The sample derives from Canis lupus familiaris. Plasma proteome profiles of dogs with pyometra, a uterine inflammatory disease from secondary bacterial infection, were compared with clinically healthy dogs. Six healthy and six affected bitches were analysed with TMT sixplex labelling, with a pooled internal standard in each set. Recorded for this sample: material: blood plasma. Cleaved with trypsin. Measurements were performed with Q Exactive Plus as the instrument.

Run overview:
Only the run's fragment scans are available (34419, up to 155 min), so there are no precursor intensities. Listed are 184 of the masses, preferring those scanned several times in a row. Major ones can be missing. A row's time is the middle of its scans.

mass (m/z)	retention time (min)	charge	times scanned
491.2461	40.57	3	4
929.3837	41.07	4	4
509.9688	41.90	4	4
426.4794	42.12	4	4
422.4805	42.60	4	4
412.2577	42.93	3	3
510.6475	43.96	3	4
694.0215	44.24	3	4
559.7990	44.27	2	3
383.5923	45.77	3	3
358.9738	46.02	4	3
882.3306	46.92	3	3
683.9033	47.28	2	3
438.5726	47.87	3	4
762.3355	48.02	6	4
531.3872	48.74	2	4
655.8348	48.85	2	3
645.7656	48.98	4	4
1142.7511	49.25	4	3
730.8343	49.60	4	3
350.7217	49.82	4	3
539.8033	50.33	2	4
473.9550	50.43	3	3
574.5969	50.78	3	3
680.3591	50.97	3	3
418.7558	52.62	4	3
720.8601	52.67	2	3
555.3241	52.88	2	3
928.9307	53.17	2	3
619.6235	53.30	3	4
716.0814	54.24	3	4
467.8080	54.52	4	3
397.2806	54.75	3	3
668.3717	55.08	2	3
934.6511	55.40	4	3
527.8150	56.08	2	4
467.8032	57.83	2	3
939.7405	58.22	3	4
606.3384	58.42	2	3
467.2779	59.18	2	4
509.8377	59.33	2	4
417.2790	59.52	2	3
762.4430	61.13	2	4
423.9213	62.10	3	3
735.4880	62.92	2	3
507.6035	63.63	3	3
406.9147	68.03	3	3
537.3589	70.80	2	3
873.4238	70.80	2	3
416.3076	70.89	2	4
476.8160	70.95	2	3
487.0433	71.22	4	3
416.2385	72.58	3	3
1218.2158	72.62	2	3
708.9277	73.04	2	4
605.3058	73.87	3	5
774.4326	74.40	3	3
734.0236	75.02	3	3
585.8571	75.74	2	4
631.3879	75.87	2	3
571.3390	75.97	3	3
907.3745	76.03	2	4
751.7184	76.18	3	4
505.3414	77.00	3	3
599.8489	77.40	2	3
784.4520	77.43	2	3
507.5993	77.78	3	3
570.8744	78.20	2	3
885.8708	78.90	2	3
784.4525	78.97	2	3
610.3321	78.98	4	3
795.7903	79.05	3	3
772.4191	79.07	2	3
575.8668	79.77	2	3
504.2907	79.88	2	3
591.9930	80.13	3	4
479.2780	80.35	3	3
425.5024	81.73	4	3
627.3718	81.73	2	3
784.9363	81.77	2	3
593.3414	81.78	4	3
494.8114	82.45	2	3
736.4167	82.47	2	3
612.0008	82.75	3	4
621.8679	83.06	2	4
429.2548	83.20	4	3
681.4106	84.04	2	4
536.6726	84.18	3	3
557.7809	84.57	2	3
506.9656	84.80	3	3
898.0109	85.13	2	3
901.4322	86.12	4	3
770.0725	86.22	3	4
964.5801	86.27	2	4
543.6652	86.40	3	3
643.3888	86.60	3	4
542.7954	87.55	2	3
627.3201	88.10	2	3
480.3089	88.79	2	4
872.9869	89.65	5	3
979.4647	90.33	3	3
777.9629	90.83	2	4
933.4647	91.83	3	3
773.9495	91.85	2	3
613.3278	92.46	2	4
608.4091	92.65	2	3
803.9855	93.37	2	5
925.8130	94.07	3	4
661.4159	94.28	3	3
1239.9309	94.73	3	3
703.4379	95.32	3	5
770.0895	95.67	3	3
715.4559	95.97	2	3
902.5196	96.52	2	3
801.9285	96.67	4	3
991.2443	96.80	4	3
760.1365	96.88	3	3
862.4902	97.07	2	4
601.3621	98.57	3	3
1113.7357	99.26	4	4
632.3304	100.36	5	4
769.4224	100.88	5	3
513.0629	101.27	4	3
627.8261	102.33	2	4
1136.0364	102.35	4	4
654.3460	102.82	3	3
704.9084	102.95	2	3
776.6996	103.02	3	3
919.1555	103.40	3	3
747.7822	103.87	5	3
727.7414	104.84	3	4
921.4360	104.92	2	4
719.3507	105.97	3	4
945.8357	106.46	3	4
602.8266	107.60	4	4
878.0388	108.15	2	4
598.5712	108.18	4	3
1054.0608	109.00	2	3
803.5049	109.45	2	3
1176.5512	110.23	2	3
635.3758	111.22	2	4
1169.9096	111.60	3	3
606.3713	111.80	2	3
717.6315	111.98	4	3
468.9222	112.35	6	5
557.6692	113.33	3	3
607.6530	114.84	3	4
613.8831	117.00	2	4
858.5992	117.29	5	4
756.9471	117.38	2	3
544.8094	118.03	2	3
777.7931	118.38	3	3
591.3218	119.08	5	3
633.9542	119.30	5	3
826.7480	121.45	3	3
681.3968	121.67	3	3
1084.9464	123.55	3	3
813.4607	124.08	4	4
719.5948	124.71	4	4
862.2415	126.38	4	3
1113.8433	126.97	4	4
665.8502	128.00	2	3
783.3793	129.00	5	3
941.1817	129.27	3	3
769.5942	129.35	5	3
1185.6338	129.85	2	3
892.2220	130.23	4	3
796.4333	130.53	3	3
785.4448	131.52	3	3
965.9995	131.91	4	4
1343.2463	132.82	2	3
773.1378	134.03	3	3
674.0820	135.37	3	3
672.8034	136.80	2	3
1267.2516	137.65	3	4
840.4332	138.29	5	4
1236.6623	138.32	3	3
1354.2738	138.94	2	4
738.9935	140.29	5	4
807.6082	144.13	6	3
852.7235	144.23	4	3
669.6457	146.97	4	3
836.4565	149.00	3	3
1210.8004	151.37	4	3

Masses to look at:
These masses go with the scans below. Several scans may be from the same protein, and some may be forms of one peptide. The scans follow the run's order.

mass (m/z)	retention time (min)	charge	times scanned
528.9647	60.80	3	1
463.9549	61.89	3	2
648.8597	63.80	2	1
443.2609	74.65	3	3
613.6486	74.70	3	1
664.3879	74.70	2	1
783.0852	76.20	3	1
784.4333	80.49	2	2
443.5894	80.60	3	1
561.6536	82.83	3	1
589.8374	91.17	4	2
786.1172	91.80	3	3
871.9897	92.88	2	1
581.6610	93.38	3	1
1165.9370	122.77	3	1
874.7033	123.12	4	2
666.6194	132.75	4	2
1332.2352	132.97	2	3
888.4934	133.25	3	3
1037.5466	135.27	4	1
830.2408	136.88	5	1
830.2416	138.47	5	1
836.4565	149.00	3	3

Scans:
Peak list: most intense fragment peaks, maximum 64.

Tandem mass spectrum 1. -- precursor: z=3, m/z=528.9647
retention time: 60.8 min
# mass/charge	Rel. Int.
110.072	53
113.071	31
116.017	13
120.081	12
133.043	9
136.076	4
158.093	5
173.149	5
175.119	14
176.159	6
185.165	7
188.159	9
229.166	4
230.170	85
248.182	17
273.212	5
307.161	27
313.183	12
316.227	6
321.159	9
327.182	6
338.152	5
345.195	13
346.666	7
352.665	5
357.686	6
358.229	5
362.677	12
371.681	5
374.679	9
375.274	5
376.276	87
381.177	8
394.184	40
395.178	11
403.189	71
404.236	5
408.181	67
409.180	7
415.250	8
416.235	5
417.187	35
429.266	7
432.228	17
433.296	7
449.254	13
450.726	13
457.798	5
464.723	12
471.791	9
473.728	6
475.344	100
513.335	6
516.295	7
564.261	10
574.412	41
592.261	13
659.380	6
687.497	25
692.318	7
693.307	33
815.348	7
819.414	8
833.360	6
Fragment assignments: 133.043 (immonium C(cam)), 230.170 (cleaved tag), 345.195 (b1), 376.276 (y1), 404.236 (a2), 432.228 (b2), 475.344 (y2), 564.261 (a3), 574.412 (y3), 592.261 (b3), 687.497 (y4), 833.360 (b6-CH4SO)
Candidates:
#1 (+229.16)-DSC(+57.02)M(+15.99)GTLVVK(+229.16) as its M+1 isotope (prob. 90%)
From: Complement C3 (C3, A0A8C0NYP3)

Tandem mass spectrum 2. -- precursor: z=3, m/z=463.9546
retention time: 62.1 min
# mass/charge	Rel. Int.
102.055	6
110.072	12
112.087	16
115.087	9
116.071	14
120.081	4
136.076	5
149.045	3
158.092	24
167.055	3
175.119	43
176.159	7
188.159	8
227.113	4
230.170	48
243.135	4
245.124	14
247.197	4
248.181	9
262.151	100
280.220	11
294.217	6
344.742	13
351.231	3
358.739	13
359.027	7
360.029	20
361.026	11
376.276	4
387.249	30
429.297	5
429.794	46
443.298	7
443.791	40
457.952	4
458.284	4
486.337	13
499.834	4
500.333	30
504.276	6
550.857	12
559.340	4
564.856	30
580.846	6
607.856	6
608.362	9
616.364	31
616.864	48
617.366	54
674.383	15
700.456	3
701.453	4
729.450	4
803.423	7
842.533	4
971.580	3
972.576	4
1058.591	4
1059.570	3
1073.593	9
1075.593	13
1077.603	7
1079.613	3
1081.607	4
Fragment assignments: 102.055 (immonium E), 112.087 (immonium R-NH3), 158.092 (y1-NH3), 175.119 (y1), 230.170 (cleaved tag), 243.135 (internal-LE), 245.124 (y2-NH3), 262.151 (y2), 294.217 (b1++), 358.739 (b2++), 387.249 (b3++), 443.791 (b4++), 457.952 (precursor-H2O+++), 458.284 (precursor-H2O+++ iso1), 500.333 (b5++), 504.276 (y4), 564.856 (b6++), 617.366 (y5), 674.383 (y6), 803.423 (y7)
Candidates:
#1 (+229.16)-K(+229.16)EGILESR (prob. 99%)
From: Complement C3 (C3, A0A8C0NYP3)

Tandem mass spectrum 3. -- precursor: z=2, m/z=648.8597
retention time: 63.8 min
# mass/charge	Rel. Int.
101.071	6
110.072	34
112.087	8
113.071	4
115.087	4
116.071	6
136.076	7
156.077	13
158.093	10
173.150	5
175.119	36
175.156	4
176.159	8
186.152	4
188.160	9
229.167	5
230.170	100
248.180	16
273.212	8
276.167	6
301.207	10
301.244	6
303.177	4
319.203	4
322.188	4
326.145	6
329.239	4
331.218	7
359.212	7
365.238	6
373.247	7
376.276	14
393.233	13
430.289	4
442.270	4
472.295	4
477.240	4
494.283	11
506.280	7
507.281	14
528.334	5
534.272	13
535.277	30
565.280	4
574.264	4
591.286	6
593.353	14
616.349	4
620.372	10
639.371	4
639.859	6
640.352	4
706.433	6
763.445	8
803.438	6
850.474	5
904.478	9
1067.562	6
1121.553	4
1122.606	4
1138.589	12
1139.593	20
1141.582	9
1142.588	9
Fragment assignments: 101.071 (immonium Q), 112.087 (immonium R-NH3), 136.076 (immonium Y), 158.093 (y1-NH3), 175.119 (y1), 230.170 (cleaved tag), 303.177 (y2), 365.238 (a1), 393.233 (b1), 494.283 (b2), 534.272 (y5), 574.264 (y6-NH3), 591.286 (y6), 593.353 (b3), 639.859 (precursor-H2O++), 640.352 (precursor-NH3++), 706.433 (b4), 763.445 (b5), 803.438 (y8), 850.474 (b6), 904.478 (y9), 1122.606 (b9)
Candidates:
#1 (+229.16)-YTVIGSSGQR (prob. 99%)
From: Complement C3 (C3, A0A8C0NYP3)

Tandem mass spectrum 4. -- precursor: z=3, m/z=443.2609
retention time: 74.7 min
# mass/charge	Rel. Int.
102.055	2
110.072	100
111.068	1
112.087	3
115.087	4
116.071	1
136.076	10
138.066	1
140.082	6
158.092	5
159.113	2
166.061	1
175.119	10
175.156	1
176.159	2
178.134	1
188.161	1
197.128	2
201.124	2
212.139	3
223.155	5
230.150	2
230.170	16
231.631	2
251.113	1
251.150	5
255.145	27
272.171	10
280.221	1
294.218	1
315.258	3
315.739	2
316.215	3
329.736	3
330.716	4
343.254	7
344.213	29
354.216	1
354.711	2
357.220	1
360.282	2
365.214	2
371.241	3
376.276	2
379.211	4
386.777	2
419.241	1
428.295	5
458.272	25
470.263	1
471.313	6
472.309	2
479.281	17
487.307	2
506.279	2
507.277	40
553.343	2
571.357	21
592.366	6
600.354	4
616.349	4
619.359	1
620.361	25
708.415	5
Fragment assignments: 110.072 (immonium H), 112.087 (immonium R-NH3), 136.076 (immonium Y), 158.092 (y1-NH3), 175.119 (y1), 197.128 (internal-VP), 201.124 (internal-LS), 223.155 (internal-LH-CO), 230.170 (cleaved tag), 251.150 (internal-LH), 255.145 (y2-NH3), 272.171 (y2), 316.215 (a1), 344.213 (b1), 354.216 (y3-NH3), 354.711 (y6++), 371.241 (y3), 379.211 (b4++), 458.272 (y4), 470.263 (b6-H2O++), 479.281 (a2), 507.277 (b2), 553.343 (y5-H2O), 571.357 (y5), 592.366 (a3), 620.361 (b3), 708.415 (y6)
Candidates:
#1 (+229.16)-NYLHLSVPR (prob. 99%)
From: Complement C3 (C3, A0A8C0NYP3)

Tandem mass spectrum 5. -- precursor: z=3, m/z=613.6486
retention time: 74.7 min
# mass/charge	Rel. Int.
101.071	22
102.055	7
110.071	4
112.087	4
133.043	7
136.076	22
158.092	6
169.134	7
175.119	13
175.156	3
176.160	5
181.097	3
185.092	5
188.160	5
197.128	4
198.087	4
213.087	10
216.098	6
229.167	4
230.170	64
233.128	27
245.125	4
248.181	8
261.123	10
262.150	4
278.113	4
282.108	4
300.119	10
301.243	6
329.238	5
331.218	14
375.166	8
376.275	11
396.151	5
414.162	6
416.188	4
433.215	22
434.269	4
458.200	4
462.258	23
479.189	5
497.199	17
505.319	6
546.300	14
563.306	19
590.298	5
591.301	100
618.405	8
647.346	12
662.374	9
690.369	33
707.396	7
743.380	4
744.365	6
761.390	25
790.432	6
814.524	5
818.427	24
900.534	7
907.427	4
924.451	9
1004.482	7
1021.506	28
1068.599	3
Fragment assignments: 101.071 (immonium Q), 102.055 (immonium E), 112.087 (immonium R-NH3), 136.076 (immonium Y), 158.092 (y1-NH3), 175.119 (y1), 198.087 (internal-NT-H2O), 216.098 (internal-NT), 230.170 (cleaved tag), 233.128 (internal-PY-CO), 245.125 (y2-NH3), 261.123 (internal-PY), 262.150 (y2), 278.113 (internal-YN), 331.218 (b1), 375.166 (internal-PYN), 416.188 (y4-NH3), 433.215 (y4), 462.258 (b2), 546.300 (y5), 563.306 (a3), 591.301 (b3), 647.346 (y6), 662.374 (a4), 690.369 (b4), 743.380 (y7-H2O), 744.365 (y7-NH3), 761.390 (y7), 790.432 (a5), 818.427 (b5), 907.427 (y8-NH3), 924.451 (y8), 1004.482 (y9-NH3), 1021.506 (y9)
Candidates:
#1 (+229.16)-TMEVQPYNTIGNSR (prob. 99%)
From: Complement C3 (C3, A0A8C0NYP3)

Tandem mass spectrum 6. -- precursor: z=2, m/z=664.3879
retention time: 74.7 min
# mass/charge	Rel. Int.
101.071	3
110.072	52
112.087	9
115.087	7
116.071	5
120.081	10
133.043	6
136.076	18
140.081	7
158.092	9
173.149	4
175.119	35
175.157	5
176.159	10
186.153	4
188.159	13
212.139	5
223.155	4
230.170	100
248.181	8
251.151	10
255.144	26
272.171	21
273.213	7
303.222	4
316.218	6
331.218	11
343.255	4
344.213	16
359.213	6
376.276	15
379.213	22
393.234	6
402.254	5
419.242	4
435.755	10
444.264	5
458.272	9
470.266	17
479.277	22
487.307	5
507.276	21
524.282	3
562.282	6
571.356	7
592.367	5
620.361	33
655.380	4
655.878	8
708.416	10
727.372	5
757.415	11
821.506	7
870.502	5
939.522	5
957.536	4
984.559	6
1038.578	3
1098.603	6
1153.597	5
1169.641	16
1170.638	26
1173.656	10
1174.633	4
The same neutral mass as scan 4, at another charge and at about the same time. Shared peaks include scan 4's b2, b3, b4++, y1, y2, y4, y5 and y6.
Fragment assignments: 110.072 (immonium H), 112.087 (immonium R-NH3), 136.076 (immonium Y), 158.092 (y1-NH3), 175.119 (y1), 223.155 (internal-LH-CO), 230.170 (cleaved tag), 251.151 (internal-LH), 255.144 (y2-NH3), 272.171 (y2), 316.218 (a1), 344.213 (b1), 379.213 (b4++), 435.755 (b5++), 458.272 (y4), 470.266 (b6-H2O++), 507.276 (b2), 571.356 (y5), 592.367 (a3), 620.361 (b3), 655.380 (precursor-H2O++), 655.878 (precursor-NH3++), 708.416 (y6), 757.415 (b4), 821.506 (y7), 870.502 (b5), 939.522 (b6-H2O), 957.536 (b6), 984.559 (y8)
Candidates:
#1 (+229.16)-NYLHLSVPR (prob. 99%)
From: Complement C3 (C3, A0A8C0NYP3)

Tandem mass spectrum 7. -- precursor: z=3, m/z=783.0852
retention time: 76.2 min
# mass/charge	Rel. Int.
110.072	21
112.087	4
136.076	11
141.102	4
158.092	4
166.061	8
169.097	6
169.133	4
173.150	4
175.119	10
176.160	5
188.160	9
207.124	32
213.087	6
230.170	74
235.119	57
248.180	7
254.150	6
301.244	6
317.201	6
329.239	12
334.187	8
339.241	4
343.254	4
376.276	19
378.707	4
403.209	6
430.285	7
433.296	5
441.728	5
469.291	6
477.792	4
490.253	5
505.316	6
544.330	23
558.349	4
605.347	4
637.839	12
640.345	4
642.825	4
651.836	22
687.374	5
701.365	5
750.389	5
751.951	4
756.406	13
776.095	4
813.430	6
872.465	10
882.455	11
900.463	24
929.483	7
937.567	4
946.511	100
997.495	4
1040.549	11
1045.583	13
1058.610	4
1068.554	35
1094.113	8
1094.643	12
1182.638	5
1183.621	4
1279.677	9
Fragment assignments: 110.072 (immonium H), 112.087 (immonium R-NH3), 136.076 (immonium Y), 141.102 (internal-PA-CO), 158.092 (y1-NH3), 169.097 (internal-PA), 175.119 (y1), 207.124 (internal-PH-CO), 213.087 (internal-PD), 230.170 (cleaved tag), 235.119 (internal-PH), 254.150 (internal-PVG), 301.244 (a1), 329.239 (b1), 334.187 (internal-PHV), 403.209 (internal-PAPH), 430.285 (b2), 544.330 (b3), 640.345 (y11++), 642.825 (b11-H2O++), 651.836 (b11++), 701.365 (b12++), 750.389 (y6), 756.406 (b5), 813.430 (b6), 872.465 (a7), 882.455 (b7-H2O), 900.463 (b7), 929.483 (y8-NH3), 946.511 (y8), 1045.583 (y9), 1068.554 (b9), 1182.638 (y10)
Candidates:
#1 (+229.16)-VTNPDGSPAPHVPVGIQNYR (prob. 99%)
From: Complement C3 (C3, A0A8C0NYP3)

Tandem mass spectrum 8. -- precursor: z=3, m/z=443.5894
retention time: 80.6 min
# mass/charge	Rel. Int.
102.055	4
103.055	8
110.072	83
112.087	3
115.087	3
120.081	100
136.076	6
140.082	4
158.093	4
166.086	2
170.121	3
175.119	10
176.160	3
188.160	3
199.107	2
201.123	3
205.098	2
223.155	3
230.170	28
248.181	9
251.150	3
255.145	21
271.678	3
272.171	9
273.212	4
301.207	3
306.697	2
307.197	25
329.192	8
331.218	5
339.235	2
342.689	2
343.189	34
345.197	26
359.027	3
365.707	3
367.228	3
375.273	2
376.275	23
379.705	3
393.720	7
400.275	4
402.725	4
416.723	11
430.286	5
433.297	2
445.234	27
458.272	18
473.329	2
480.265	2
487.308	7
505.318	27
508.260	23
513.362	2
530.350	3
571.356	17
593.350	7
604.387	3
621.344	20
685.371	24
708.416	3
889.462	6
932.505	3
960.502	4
Against scan 6, this peptide measures about 0.99 Da heavier. The peaks in common include scan 6's y1, y2, y4, y5 and y6. Moved by the same mass, divided by the ion's charge: that scan's b1 to 345.197, b2 to 508.260, b3 to 621.344, b4++ to 379.705.
Fragment assignments: 110.072 (immonium H), 112.087 (immonium R-NH3), 136.076 (immonium Y), 158.093 (y1-NH3), 175.119 (y1), 230.170 (cleaved tag), 255.145 (y2-NH3), 272.171 (y2), 345.197 (b1), 379.705 (b4++), 458.272 (y4), 480.265 (a2), 508.260 (b2), 571.356 (y5), 593.350 (a3), 621.344 (b3), 708.416 (y6)
Candidates:
#1 (+229.16)-N(+0.98)YLHLSVPR (prob. 99%)
From: Complement C3 (C3, A0A8C0NYP3)

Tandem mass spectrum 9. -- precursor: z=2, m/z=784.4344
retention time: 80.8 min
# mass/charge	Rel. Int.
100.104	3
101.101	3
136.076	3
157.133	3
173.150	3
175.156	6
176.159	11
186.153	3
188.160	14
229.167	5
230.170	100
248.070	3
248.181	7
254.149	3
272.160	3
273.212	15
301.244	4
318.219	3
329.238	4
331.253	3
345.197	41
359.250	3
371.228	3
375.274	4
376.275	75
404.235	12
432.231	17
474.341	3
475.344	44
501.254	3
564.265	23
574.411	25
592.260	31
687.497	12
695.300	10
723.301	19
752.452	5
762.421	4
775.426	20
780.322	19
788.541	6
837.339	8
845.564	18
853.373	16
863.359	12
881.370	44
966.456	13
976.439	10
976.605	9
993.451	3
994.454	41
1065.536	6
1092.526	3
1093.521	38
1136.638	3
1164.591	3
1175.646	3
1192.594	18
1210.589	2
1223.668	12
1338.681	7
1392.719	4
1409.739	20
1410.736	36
Fragment assignments: 230.170 (cleaved tag), 248.070 (internal-SC(+57.02)), 254.149 (internal-GTL-H2O), 272.160 (internal-GTL), 345.197 (b1), 359.250 (y1-NH3), 371.228 (internal-GTLV), 376.275 (y1), 404.235 (a2), 432.231 (b2), 475.344 (y2), 564.265 (a3), 574.411 (y3), 592.260 (b3), 687.497 (y4), 695.300 (a4), 723.301 (b4), 775.426 (precursor-H2O++), 780.322 (b5), 788.541 (y5), 845.564 (y6), 853.373 (a6), 863.359 (b6-H2O), 881.370 (b6), 966.456 (a7), 976.439 (b7-H2O), 976.605 (y7), 994.454 (b7), 1093.521 (b8), 1136.638 (y8), 1164.591 (a9), 1192.594 (b9), 1223.668 (y9)
Candidates:
#1 (+229.16)-DSC(+57.02)MGTLVVK(+229.16) (prob. 99%)
From: Complement C3 (C3, A0A8C0NYP3)

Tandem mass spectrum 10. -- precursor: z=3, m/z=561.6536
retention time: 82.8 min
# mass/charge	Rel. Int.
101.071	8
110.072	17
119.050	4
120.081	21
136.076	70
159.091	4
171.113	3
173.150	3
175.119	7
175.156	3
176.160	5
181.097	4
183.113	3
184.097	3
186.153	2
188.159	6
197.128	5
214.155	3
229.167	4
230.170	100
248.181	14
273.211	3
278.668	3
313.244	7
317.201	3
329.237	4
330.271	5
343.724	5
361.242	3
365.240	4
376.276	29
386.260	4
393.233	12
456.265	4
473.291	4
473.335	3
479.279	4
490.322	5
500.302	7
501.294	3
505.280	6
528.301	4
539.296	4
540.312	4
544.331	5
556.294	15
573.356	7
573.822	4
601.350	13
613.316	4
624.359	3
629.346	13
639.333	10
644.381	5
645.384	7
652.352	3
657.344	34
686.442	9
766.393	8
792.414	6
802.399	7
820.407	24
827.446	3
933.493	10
Fragment assignments: 136.076 (immonium Y), 230.170 (cleaved tag), 365.240 (a1), 376.276 (y1), 393.233 (b1), 473.291 (y2-NH3), 490.322 (y2), 505.280 (y6-NH3++), 528.301 (a2), 540.312 (precursor-CH4SO+++), 556.294 (b2), 573.356 (y3-CH4SO), 629.346 (a3), 639.333 (b3-H2O), 657.344 (b3), 686.442 (y4-CH4SO), 792.414 (a4), 802.399 (b4-H2O), 820.407 (b4), 933.493 (b5)
Candidates:
#1 (+229.16)-YYTYLIM(+15.99)NK(+229.16) (prob. 90%)
From: Complement C3 (C3, A0A8C0NYP3)

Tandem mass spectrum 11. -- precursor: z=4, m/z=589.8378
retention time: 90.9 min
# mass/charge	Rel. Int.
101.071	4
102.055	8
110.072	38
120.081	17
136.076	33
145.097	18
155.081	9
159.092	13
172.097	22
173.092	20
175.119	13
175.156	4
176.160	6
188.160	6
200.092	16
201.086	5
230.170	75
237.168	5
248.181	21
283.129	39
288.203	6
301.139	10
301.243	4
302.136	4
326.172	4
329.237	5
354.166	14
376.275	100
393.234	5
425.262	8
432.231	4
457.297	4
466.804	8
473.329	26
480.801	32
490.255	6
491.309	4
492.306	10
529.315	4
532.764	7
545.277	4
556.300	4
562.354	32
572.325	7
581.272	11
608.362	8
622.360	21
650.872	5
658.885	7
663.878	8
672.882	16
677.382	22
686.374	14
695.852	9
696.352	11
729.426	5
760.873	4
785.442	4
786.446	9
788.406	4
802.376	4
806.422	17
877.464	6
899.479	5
Fragment assignments: 102.055 (immonium E), 110.072 (immonium H), 120.081 (immonium F), 175.119 (y1), 230.170 (cleaved tag), 288.203 (y2), 425.262 (y3), 480.801 (b4++), 490.255 (b2), 572.325 (y4), 622.360 (b7++), 663.878 (b8-H2O++), 672.882 (b8++), 686.374 (y5), 729.426 (b9++), 785.442 (y6), 786.446 (b10++), 899.479 (y7)
Candidates:
#1 (+229.16)-MELK(+229.16)PGETLNVNFHLR (prob. 99%)
From: Complement C3 (C3, A0A8C0NYP3)

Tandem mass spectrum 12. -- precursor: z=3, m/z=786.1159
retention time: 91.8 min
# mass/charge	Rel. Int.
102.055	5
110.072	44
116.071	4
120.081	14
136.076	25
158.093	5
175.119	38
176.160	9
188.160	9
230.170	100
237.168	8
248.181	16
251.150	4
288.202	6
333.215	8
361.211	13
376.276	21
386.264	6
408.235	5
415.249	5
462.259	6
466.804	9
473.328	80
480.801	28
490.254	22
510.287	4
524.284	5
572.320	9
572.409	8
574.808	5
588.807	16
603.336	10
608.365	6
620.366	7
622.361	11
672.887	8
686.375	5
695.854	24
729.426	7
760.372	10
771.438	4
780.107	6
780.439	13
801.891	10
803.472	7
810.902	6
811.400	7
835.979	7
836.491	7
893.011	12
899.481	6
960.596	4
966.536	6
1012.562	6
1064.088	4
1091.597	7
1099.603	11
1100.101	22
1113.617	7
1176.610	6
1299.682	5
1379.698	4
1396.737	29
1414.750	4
Same neutral mass as scan 11, at another charge. Recurring here: that scan's b4++, b7++, b8++, b9++, y1, y2, y5 and y7.
Fragment assignments: 102.055 (immonium E), 110.072 (immonium H), 120.081 (immonium F), 158.093 (y1-NH3), 175.119 (y1), 230.170 (cleaved tag), 251.150 (internal-HL), 288.202 (y2), 333.215 (a1), 361.211 (b1), 408.235 (y3-NH3), 462.259 (a2), 480.801 (b4++), 490.254 (b2), 603.336 (b3), 622.361 (b7++), 672.887 (b8++), 686.375 (y5), 729.426 (b9++), 780.107 (precursor-H2O+++), 780.439 (precursor-NH3+++), 835.979 (b11++), 893.011 (b12++), 899.481 (y7), 960.596 (b4), 966.536 (b13++), 1012.562 (y8), 1091.597 (b15++), 1113.617 (y9), 1299.682 (y11), 1379.698 (y12-NH3), 1396.737 (y12)
Candidates:
#1 (+229.16)-MELK(+229.16)PGETLNVNFHLR (prob. 99%)
From: Complement C3 (C3, A0A8C0NYP3)

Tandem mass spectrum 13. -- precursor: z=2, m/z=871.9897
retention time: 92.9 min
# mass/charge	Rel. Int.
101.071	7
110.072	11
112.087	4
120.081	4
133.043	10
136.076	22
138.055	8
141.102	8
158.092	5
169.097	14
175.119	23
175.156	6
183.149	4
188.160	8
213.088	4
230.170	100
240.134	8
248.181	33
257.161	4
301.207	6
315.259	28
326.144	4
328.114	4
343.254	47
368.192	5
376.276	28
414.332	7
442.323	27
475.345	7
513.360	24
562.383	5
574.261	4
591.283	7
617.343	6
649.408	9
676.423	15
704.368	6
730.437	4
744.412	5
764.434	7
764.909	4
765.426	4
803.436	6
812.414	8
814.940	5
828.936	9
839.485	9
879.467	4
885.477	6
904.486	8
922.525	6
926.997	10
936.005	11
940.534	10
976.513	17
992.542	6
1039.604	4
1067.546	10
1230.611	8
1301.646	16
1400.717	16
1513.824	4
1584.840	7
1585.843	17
Compared with scan 3, the neutral mass is about 446.26 Da heavier. Recurring here: that scan's y1, y6, y8 and y9. Moved by the same mass: scan 3's b1 to 839.485 (b5 here), b2 to 940.534 (b6 here), b3 to 1039.604 (b7 here).
Fragment assignments: 101.071 (immonium Q), 112.087 (immonium R-NH3), 136.076 (immonium Y), 158.092 (y1-NH3), 175.119 (y1), 230.170 (cleaved tag), 315.259 (a1), 343.254 (b1), 414.332 (a2), 442.323 (b2), 513.360 (b3), 574.261 (y6-NH3), 591.283 (y6), 676.423 (b4), 704.368 (y7), 803.436 (y8), 839.485 (b5), 904.486 (y9), 922.525 (b6-H2O), 940.534 (b6), 1039.604 (b7), 1067.546 (y10), 1230.611 (y11), 1301.646 (y12), 1400.717 (y13)
Candidates:
#1 (+229.16)-LVAYYTVIGSSGQR (prob. 99%)
From: Complement C3 (C3, A0A8C0NYP3)

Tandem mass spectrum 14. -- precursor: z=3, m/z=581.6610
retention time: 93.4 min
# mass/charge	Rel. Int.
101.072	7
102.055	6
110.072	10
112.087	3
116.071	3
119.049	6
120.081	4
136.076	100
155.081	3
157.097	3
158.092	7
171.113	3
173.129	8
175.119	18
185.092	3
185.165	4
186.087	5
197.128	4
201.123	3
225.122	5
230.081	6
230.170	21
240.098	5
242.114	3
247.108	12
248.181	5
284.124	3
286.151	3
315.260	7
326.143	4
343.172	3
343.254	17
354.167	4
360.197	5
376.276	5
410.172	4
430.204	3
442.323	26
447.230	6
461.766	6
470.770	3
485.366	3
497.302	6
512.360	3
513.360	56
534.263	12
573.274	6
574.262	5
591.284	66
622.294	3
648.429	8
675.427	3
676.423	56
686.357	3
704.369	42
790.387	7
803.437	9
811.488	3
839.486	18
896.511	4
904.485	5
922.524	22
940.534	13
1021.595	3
The same neutral mass as scan 13, in a different charge state. Shared peaks include that scan's b4, b5, b6, y1, y6, y7, y8 and y9.
Fragment assignments: 101.072 (immonium Q), 112.087 (immonium R-NH3), 136.076 (immonium Y), 158.092 (y1-NH3), 171.113 (internal-VA), 173.129 (internal-TV-CO), 175.119 (y1), 186.087 (internal-GQ), 201.123 (internal-TV), 230.170 (cleaved tag), 286.151 (y2-NH3), 315.260 (a1), 343.172 (y3-NH3), 343.254 (b1), 360.197 (y3), 430.204 (y4-NH3), 442.323 (b2), 447.230 (y4), 485.366 (a3), 513.360 (b3), 534.263 (y5), 573.274 (y6-H2O), 574.262 (y6-NH3), 591.284 (y6), 648.429 (a4), 676.423 (b4), 686.357 (y7-H2O), 704.369 (y7), 803.437 (y8), 811.488 (a5), 839.486 (b5), 904.485 (y9), 922.524 (b6-H2O), 940.534 (b6), 1021.595 (b7-H2O)
Candidates:
#1 (+229.16)-LVAYYTVIGSSGQR (prob. 99%)
From: Complement C3 (C3, A0A8C0NYP3)

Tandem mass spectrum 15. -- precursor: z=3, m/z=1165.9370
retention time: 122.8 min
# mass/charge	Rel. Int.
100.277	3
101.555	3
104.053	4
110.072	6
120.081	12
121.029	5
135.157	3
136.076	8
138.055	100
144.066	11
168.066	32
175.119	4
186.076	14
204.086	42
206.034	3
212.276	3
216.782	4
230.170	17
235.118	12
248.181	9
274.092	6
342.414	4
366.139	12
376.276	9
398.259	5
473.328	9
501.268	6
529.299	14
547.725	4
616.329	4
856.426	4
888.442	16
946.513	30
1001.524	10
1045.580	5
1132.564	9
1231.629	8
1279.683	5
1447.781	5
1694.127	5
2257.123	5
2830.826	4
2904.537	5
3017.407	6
Against scan 7, this peptide measures about 1148.56 Da heavier. Shared peaks include that scan's y1, y8 and y9.
Fragment assignments: 104.053 (immonium M), 110.072 (immonium H), 120.081 (immonium F), 136.076 (immonium Y), 175.119 (y1), 230.170 (cleaved tag), 398.259 (b2), 529.299 (b3), 888.442 (b6), 946.513 (y8), 1001.524 (b7), 1045.580 (y9), 1132.564 (b8), 1231.629 (b9), 1279.683 (y11), 1447.781 (y13)
Candidates:
#1 (+229.16)-PAMPFDLMVFVTNPDGSPAPHVPVGIQNYR (prob. 90%)
From: Complement C3 (C3, A0A8C0NYP3)

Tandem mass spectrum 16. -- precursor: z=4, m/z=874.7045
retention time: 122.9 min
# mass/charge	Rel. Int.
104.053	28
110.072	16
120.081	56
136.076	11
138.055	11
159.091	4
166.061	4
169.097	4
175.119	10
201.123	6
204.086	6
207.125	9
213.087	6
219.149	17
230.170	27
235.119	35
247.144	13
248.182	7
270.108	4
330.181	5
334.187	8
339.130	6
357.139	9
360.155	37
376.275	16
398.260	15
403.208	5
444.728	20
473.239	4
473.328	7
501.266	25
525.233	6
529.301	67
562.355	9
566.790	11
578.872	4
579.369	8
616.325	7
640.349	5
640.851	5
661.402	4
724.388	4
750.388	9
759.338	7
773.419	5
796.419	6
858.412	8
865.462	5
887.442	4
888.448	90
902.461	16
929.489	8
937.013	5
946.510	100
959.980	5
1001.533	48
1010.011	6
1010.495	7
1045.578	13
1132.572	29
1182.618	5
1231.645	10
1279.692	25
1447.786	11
The same neutral mass as scan 15, in a different charge state and at about the same time. The peaks in common include that scan's b7, b8, b9, y1, y8, y9, y11 and y13.
Fragment assignments: 104.053 (immonium M), 110.072 (immonium H), 120.081 (immonium F), 136.076 (immonium Y), 169.097 (internal-PA), 175.119 (y1), 201.123 (internal-VT), 207.125 (internal-PH-CO), 213.087 (internal-PD), 219.149 (internal-VF-CO), 230.170 (cleaved tag), 235.119 (internal-PH), 247.144 (internal-VF), 270.108 (internal-PDG), 334.187 (internal-PHV), 357.139 (internal-PDGS), 360.155 (internal-PFD), 398.260 (b2), 403.208 (internal-PAPH), 473.239 (internal-PFDL), 525.233 (internal-PDGSPA), 529.301 (b3), 640.349 (y11++), 640.851 (y11++ iso1), 724.388 (y13++), 750.388 (y6), 773.419 (b5), 796.419 (y15++), 888.448 (b6), 902.461 (y17++), 929.489 (y8-NH3), 946.510 (y8), 1001.533 (b7), 1010.011 (y19++), 1045.578 (y9), 1132.572 (b8), 1231.645 (b9), 1279.692 (y11), 1447.786 (y13)
Candidates:
#1 (+229.16)-PAMPFDLMVFVTNPDGSPAPHVPVGIQNYR (prob. 99%)
From: Complement C3 (C3, A0A8C0NYP3)

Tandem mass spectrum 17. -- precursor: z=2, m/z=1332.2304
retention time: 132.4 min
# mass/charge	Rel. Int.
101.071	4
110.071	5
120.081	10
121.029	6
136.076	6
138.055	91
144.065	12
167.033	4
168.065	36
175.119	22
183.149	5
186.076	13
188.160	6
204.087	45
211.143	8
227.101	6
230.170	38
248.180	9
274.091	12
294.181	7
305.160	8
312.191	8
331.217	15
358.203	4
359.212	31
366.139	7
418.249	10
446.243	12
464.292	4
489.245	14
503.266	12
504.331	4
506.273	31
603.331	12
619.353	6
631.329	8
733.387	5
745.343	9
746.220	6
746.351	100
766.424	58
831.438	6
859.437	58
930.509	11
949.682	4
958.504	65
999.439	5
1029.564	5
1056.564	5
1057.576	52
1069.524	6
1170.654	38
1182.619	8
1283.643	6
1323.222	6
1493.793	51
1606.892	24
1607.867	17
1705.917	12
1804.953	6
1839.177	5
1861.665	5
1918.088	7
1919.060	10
Fragment assignments: 101.071 (immonium Q), 120.081 (immonium F), 175.119 (y1), 183.149 (internal-LP-CO), 211.143 (internal-LP), 230.170 (cleaved tag), 294.181 (internal-PLT-H2O), 305.160 (y2-NH3), 312.191 (internal-PLT), 331.217 (a1), 359.212 (b1), 418.249 (a2), 446.243 (b2), 489.245 (y4-NH3), 503.266 (b3), 506.273 (y4), 603.331 (a4), 619.353 (y5), 631.329 (b4), 746.351 (b5), 766.424 (y6), 831.438 (a6), 859.437 (b6), 930.509 (a7), 958.504 (b7), 1057.576 (b8), 1069.524 (y9), 1170.654 (b9), 1182.619 (y10), 1283.643 (y11), 1323.222 (precursor-H2O++), 1493.793 (y13), 1606.892 (y14), 1918.088 (y17)
Candidates:
#1 (+229.16)-ESGQDLVVLPLTITSDFIPSFR (prob. 99%)
From: Complement C3 (C3, A0A8C0NYP3)

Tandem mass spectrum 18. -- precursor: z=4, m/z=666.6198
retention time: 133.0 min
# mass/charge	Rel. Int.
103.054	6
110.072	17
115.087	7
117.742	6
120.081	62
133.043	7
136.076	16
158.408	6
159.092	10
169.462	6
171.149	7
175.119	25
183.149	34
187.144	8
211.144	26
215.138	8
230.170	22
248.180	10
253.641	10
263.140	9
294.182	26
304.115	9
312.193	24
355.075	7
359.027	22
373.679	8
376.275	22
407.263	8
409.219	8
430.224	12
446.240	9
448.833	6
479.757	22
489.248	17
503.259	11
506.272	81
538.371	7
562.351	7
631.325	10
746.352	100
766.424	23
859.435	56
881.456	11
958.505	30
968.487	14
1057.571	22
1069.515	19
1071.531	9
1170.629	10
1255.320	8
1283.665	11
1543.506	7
Same neutral mass as scan 17, in a different charge state. The peaks in common include scan 17's b5, b6, b7, b8, y1, y4, y6 and y11.
Fragment assignments: 120.081 (immonium F), 175.119 (y1), 183.149 (internal-LP-CO), 187.144 (internal-LT-CO), 211.144 (internal-LP), 215.138 (internal-LT), 230.170 (cleaved tag), 253.641 (y4++), 294.182 (internal-PLT-H2O), 304.115 (internal-TSD), 312.193 (internal-PLT), 409.219 (y3), 446.240 (b2), 489.248 (y4-NH3), 506.272 (y4), 631.325 (b4), 746.352 (b5), 766.424 (y6), 859.435 (b6), 881.456 (y7), 958.505 (b7), 968.487 (y8), 1057.571 (b8), 1283.665 (y11)
Candidates:
#1 (+229.16)-ESGQDLVVLPLTITSDFIPSFR (prob. 99%)
From: Complement C3 (C3, A0A8C0NYP3)

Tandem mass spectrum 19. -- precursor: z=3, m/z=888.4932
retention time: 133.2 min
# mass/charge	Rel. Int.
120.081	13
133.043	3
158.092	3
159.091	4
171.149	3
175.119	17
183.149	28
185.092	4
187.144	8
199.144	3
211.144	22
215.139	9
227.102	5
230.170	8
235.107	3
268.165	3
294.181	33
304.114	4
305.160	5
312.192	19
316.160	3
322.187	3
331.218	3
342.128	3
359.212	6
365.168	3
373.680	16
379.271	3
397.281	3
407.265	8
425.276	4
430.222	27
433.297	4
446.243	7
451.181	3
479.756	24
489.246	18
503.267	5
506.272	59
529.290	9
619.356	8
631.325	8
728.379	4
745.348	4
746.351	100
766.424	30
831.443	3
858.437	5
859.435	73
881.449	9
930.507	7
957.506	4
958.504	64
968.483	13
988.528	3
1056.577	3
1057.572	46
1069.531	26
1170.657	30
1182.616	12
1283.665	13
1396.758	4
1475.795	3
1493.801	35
Same neutral mass as scan 18, in a different charge state and at about the same time. The peaks in common include scan 18's b7, b8, y1, y4, y6, y7, y8 and y11.
Fragment assignments: 120.081 (immonium F), 158.092 (y1-NH3), 171.149 (internal-VV-CO), 175.119 (y1), 183.149 (internal-LP-CO), 185.092 (internal-PS), 187.144 (internal-LT-CO), 199.144 (internal-VV), 211.144 (internal-LP), 215.139 (internal-LT), 230.170 (cleaved tag), 235.107 (internal-SF), 294.181 (internal-PLT-H2O), 304.114 (internal-TSD), 305.160 (y2-NH3), 312.192 (internal-PLT), 322.187 (y2), 331.218 (a1), 359.212 (b1), 425.276 (internal-LPLT), 446.243 (b2), 451.181 (internal-TSDF), 489.246 (y4-NH3), 503.267 (b3), 506.272 (y4), 619.356 (y5), 631.325 (b4), 746.351 (b5), 766.424 (y6), 831.443 (a6), 859.435 (b6), 881.449 (y7), 930.507 (a7), 958.504 (b7), 968.483 (y8), 1057.572 (b8), 1069.531 (y9), 1170.657 (b9), 1182.616 (y10), 1283.665 (y11), 1396.758 (y12), 1475.795 (y13-H2O), 1493.801 (y13)
Candidates:
#1 (+229.16)-ESGQDLVVLPLTITSDFIPSFR (prob. 99%)
From: Complement C3 (C3, A0A8C0NYP3)

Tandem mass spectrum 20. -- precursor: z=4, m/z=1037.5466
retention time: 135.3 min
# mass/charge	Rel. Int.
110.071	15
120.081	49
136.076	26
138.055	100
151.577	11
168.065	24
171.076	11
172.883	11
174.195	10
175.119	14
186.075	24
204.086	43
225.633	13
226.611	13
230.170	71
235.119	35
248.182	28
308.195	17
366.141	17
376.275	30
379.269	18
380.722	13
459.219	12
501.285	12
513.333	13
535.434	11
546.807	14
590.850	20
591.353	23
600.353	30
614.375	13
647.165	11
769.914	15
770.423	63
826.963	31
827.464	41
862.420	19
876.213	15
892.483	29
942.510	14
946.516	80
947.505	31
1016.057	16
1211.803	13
Fragment assignments: 110.071 (immonium H), 120.081 (immonium F), 136.076 (immonium Y), 175.119 (y1), 230.170 (cleaved tag), 590.850 (b6++), 591.353 (b6++ iso1), 770.423 (b9++), 826.963 (b10++), 827.464 (b10++ iso1), 892.483 (b11++), 946.516 (y8)
Candidates:
#1 (+229.16)-FFK(+229.16)PAMPFDLMVFVTNPDGSPAPHVPVGIQNYR (prob. 60%)
From: Complement C3 (C3, A0A8C0NYP3), if the peptide is right

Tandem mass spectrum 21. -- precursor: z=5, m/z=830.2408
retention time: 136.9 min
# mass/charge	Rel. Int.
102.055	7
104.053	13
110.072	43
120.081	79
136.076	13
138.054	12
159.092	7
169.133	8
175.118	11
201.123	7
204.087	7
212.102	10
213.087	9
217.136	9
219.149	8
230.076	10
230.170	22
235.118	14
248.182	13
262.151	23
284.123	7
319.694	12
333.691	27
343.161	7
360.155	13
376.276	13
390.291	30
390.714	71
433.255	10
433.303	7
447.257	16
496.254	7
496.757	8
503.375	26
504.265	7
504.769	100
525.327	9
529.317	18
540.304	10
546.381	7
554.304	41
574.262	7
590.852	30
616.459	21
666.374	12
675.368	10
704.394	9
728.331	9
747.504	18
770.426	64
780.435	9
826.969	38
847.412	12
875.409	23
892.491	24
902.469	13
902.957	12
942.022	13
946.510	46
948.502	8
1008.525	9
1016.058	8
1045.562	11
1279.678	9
Compared with scan 15, this peptide measures about 651.38 Da heavier. The peaks in common include that scan's y1, y8, y9 and y11.
Fragment assignments: 104.053 (immonium M), 110.072 (immonium H), 120.081 (immonium F), 136.076 (immonium Y), 175.118 (y1), 230.170 (cleaved tag), 360.155 (internal-PFD), 433.255 (internal-HVPV), 447.257 (internal-VFVT), 525.327 (b5++), 590.852 (b6++), 704.394 (b8-NH3++), 770.426 (b9++), 826.969 (b10++), 892.491 (b11++), 902.469 (y17++), 942.022 (b12++), 946.510 (y8), 1045.562 (y9), 1279.678 (y11)
Candidates:
#1 (+229.16)-FFK(+229.16)PAMPFDLMVFVTNPDGSPAPHVPVGIQNYR (prob. 90%)
From: Complement C3 (C3, A0A8C0NYP3)

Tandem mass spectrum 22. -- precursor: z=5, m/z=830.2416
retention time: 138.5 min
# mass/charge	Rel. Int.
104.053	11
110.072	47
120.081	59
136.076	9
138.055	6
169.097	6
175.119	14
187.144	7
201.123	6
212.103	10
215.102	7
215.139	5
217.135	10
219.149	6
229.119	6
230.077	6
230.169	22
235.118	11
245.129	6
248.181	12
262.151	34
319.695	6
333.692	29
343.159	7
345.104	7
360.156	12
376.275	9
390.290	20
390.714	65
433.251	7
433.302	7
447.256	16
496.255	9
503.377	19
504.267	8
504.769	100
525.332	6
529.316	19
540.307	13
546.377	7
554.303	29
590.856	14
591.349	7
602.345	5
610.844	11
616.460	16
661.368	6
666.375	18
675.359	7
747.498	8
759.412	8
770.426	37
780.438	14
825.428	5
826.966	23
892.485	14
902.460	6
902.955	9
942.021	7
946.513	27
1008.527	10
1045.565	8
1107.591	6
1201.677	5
Same precursor as scan 21, but 2 min later. The peaks in common include scan 21's b6++, b9++, b10++, b11++, b12++, y1, y8 and y17++.
Fragment assignments: 104.053 (immonium M), 110.072 (immonium H), 120.081 (immonium F), 136.076 (immonium Y), 175.119 (y1), 230.169 (cleaved tag), 360.156 (internal-PFD), 447.256 (internal-VFVT), 525.332 (b5++), 590.856 (b6++), 770.426 (b9++), 826.966 (b10++), 892.485 (b11++), 902.460 (y17++), 902.955 (y17++ iso1), 942.021 (b12++), 946.513 (y8)
Candidates:
#1 (+229.16)-FFK(+229.16)PAMPFDLMVFVTNPDGSPAPHVPVGIQNYR (prob. 90%)
From: Complement C3 (C3, A0A8C0NYP3)

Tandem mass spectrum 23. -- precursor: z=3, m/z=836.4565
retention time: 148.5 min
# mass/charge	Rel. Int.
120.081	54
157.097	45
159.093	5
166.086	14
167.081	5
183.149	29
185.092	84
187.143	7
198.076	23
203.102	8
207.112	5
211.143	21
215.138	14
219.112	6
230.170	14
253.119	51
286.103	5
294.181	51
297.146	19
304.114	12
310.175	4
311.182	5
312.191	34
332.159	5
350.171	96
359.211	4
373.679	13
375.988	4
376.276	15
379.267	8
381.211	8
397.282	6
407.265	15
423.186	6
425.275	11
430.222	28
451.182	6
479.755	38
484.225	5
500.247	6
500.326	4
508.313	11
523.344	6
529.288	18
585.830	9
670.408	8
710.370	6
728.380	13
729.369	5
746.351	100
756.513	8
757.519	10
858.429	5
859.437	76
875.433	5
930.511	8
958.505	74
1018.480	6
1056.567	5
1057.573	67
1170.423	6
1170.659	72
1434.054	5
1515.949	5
Against scan 17, the neutral mass is about 156.10 Da lighter. Shared peaks include scan 17's b1, b5, b6, b7, b8 and b9. Shifted by that mass: scan 17's y4 to 350.171 (y3 here).
Fragment assignments: 120.081 (immonium F), 157.097 (internal-PS-CO), 166.086 (y1), 167.081 (internal-PS-H2O), 183.149 (internal-LP-CO), 185.092 (internal-PS), 187.143 (internal-LT-CO), 211.143 (internal-LP), 215.138 (internal-LT), 230.170 (cleaved tag), 253.119 (y2), 286.103 (internal-TSD-H2O), 294.181 (internal-PLT-H2O), 304.114 (internal-TSD), 312.191 (internal-PLT), 332.159 (y3-H2O), 350.171 (y3), 359.211 (b1), 425.275 (internal-LPLT), 451.182 (internal-TSDF), 746.351 (b5), 859.437 (b6), 930.511 (a7), 958.505 (b7), 1057.573 (b8), 1170.659 (b9)
Candidates:
#1 (+229.16)-ESGQDLVVLPLTITSDFIPSF (prob. 90%)
From: Complement C3 (C3, A0A8C0NYP3)

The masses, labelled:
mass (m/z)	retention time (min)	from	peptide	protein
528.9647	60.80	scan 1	(+229.16)-DSC(+57.02)M(+15.99)GTLVVK(+229.16) as its M+1 isotope	Complement C3 (A0A8C0NYP3)
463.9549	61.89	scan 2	(+229.16)-K(+229.16)EGILESR	Complement C3 (A0A8C0NYP3)
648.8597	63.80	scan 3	(+229.16)-YTVIGSSGQR	Complement C3 (A0A8C0NYP3)
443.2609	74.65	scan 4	(+229.16)-NYLHLSVPR	Complement C3 (A0A8C0NYP3)
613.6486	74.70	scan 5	(+229.16)-TMEVQPYNTIGNSR	Complement C3 (A0A8C0NYP3)
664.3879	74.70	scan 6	(+229.16)-NYLHLSVPR	Complement C3 (A0A8C0NYP3)
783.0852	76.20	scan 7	(+229.16)-VTNPDGSPAPHVPVGIQNYR	Complement C3 (A0A8C0NYP3)
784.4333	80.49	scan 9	(+229.16)-DSC(+57.02)MGTLVVK(+229.16)	Complement C3 (A0A8C0NYP3)
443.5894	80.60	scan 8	(+229.16)-N(+0.98)YLHLSVPR	Complement C3 (A0A8C0NYP3)
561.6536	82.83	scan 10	(+229.16)-YYTYLIM(+15.99)NK(+229.16)	Complement C3 (A0A8C0NYP3)
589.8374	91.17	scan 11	(+229.16)-MELK(+229.16)PGETLNVNFHLR	Complement C3 (A0A8C0NYP3)
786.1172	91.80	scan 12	(+229.16)-MELK(+229.16)PGETLNVNFHLR	Complement C3 (A0A8C0NYP3)
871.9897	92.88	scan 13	(+229.16)-LVAYYTVIGSSGQR	Complement C3 (A0A8C0NYP3)
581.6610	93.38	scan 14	(+229.16)-LVAYYTVIGSSGQR	Complement C3 (A0A8C0NYP3)
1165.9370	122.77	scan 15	(+229.16)-PAMPFDLMVFVTNPDGSPAPHVPVGIQNYR	Complement C3 (A0A8C0NYP3)
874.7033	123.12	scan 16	(+229.16)-PAMPFDLMVFVTNPDGSPAPHVPVGIQNYR	Complement C3 (A0A8C0NYP3)
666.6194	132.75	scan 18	(+229.16)-ESGQDLVVLPLTITSDFIPSFR	Complement C3 (A0A8C0NYP3)
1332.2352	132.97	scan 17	(+229.16)-ESGQDLVVLPLTITSDFIPSFR	Complement C3 (A0A8C0NYP3)
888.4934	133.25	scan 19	(+229.16)-ESGQDLVVLPLTITSDFIPSFR	Complement C3 (A0A8C0NYP3)
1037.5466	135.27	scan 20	(+229.16)-FFK(+229.16)PAMPFDLMVFVTNPDGSPAPHVPVGIQNYR (uncertain)	Complement C3 (A0A8C0NYP3), if the peptide is right
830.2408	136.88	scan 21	(+229.16)-FFK(+229.16)PAMPFDLMVFVTNPDGSPAPHVPVGIQNYR	Complement C3 (A0A8C0NYP3)
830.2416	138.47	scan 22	(+229.16)-FFK(+229.16)PAMPFDLMVFVTNPDGSPAPHVPVGIQNYR	Complement C3 (A0A8C0NYP3)
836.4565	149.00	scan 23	(+229.16)-ESGQDLVVLPLTITSDFIPSF	Complement C3 (A0A8C0NYP3)

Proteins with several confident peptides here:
- Scans 1, 2, 3, 4, 5, 6, 7, 8, 9, 10, 11, 12, 13, 14, 15, 16, 17, 18, 19, 21, 22 and 23: 13 peptides of Complement C3 (C3, A0A8C0NYP3). These scans cover residues 412-444, 476-483, 488-526, 537-545, 557-592 and 605-614 of its 1713 residues. Scan 20 may belong here too.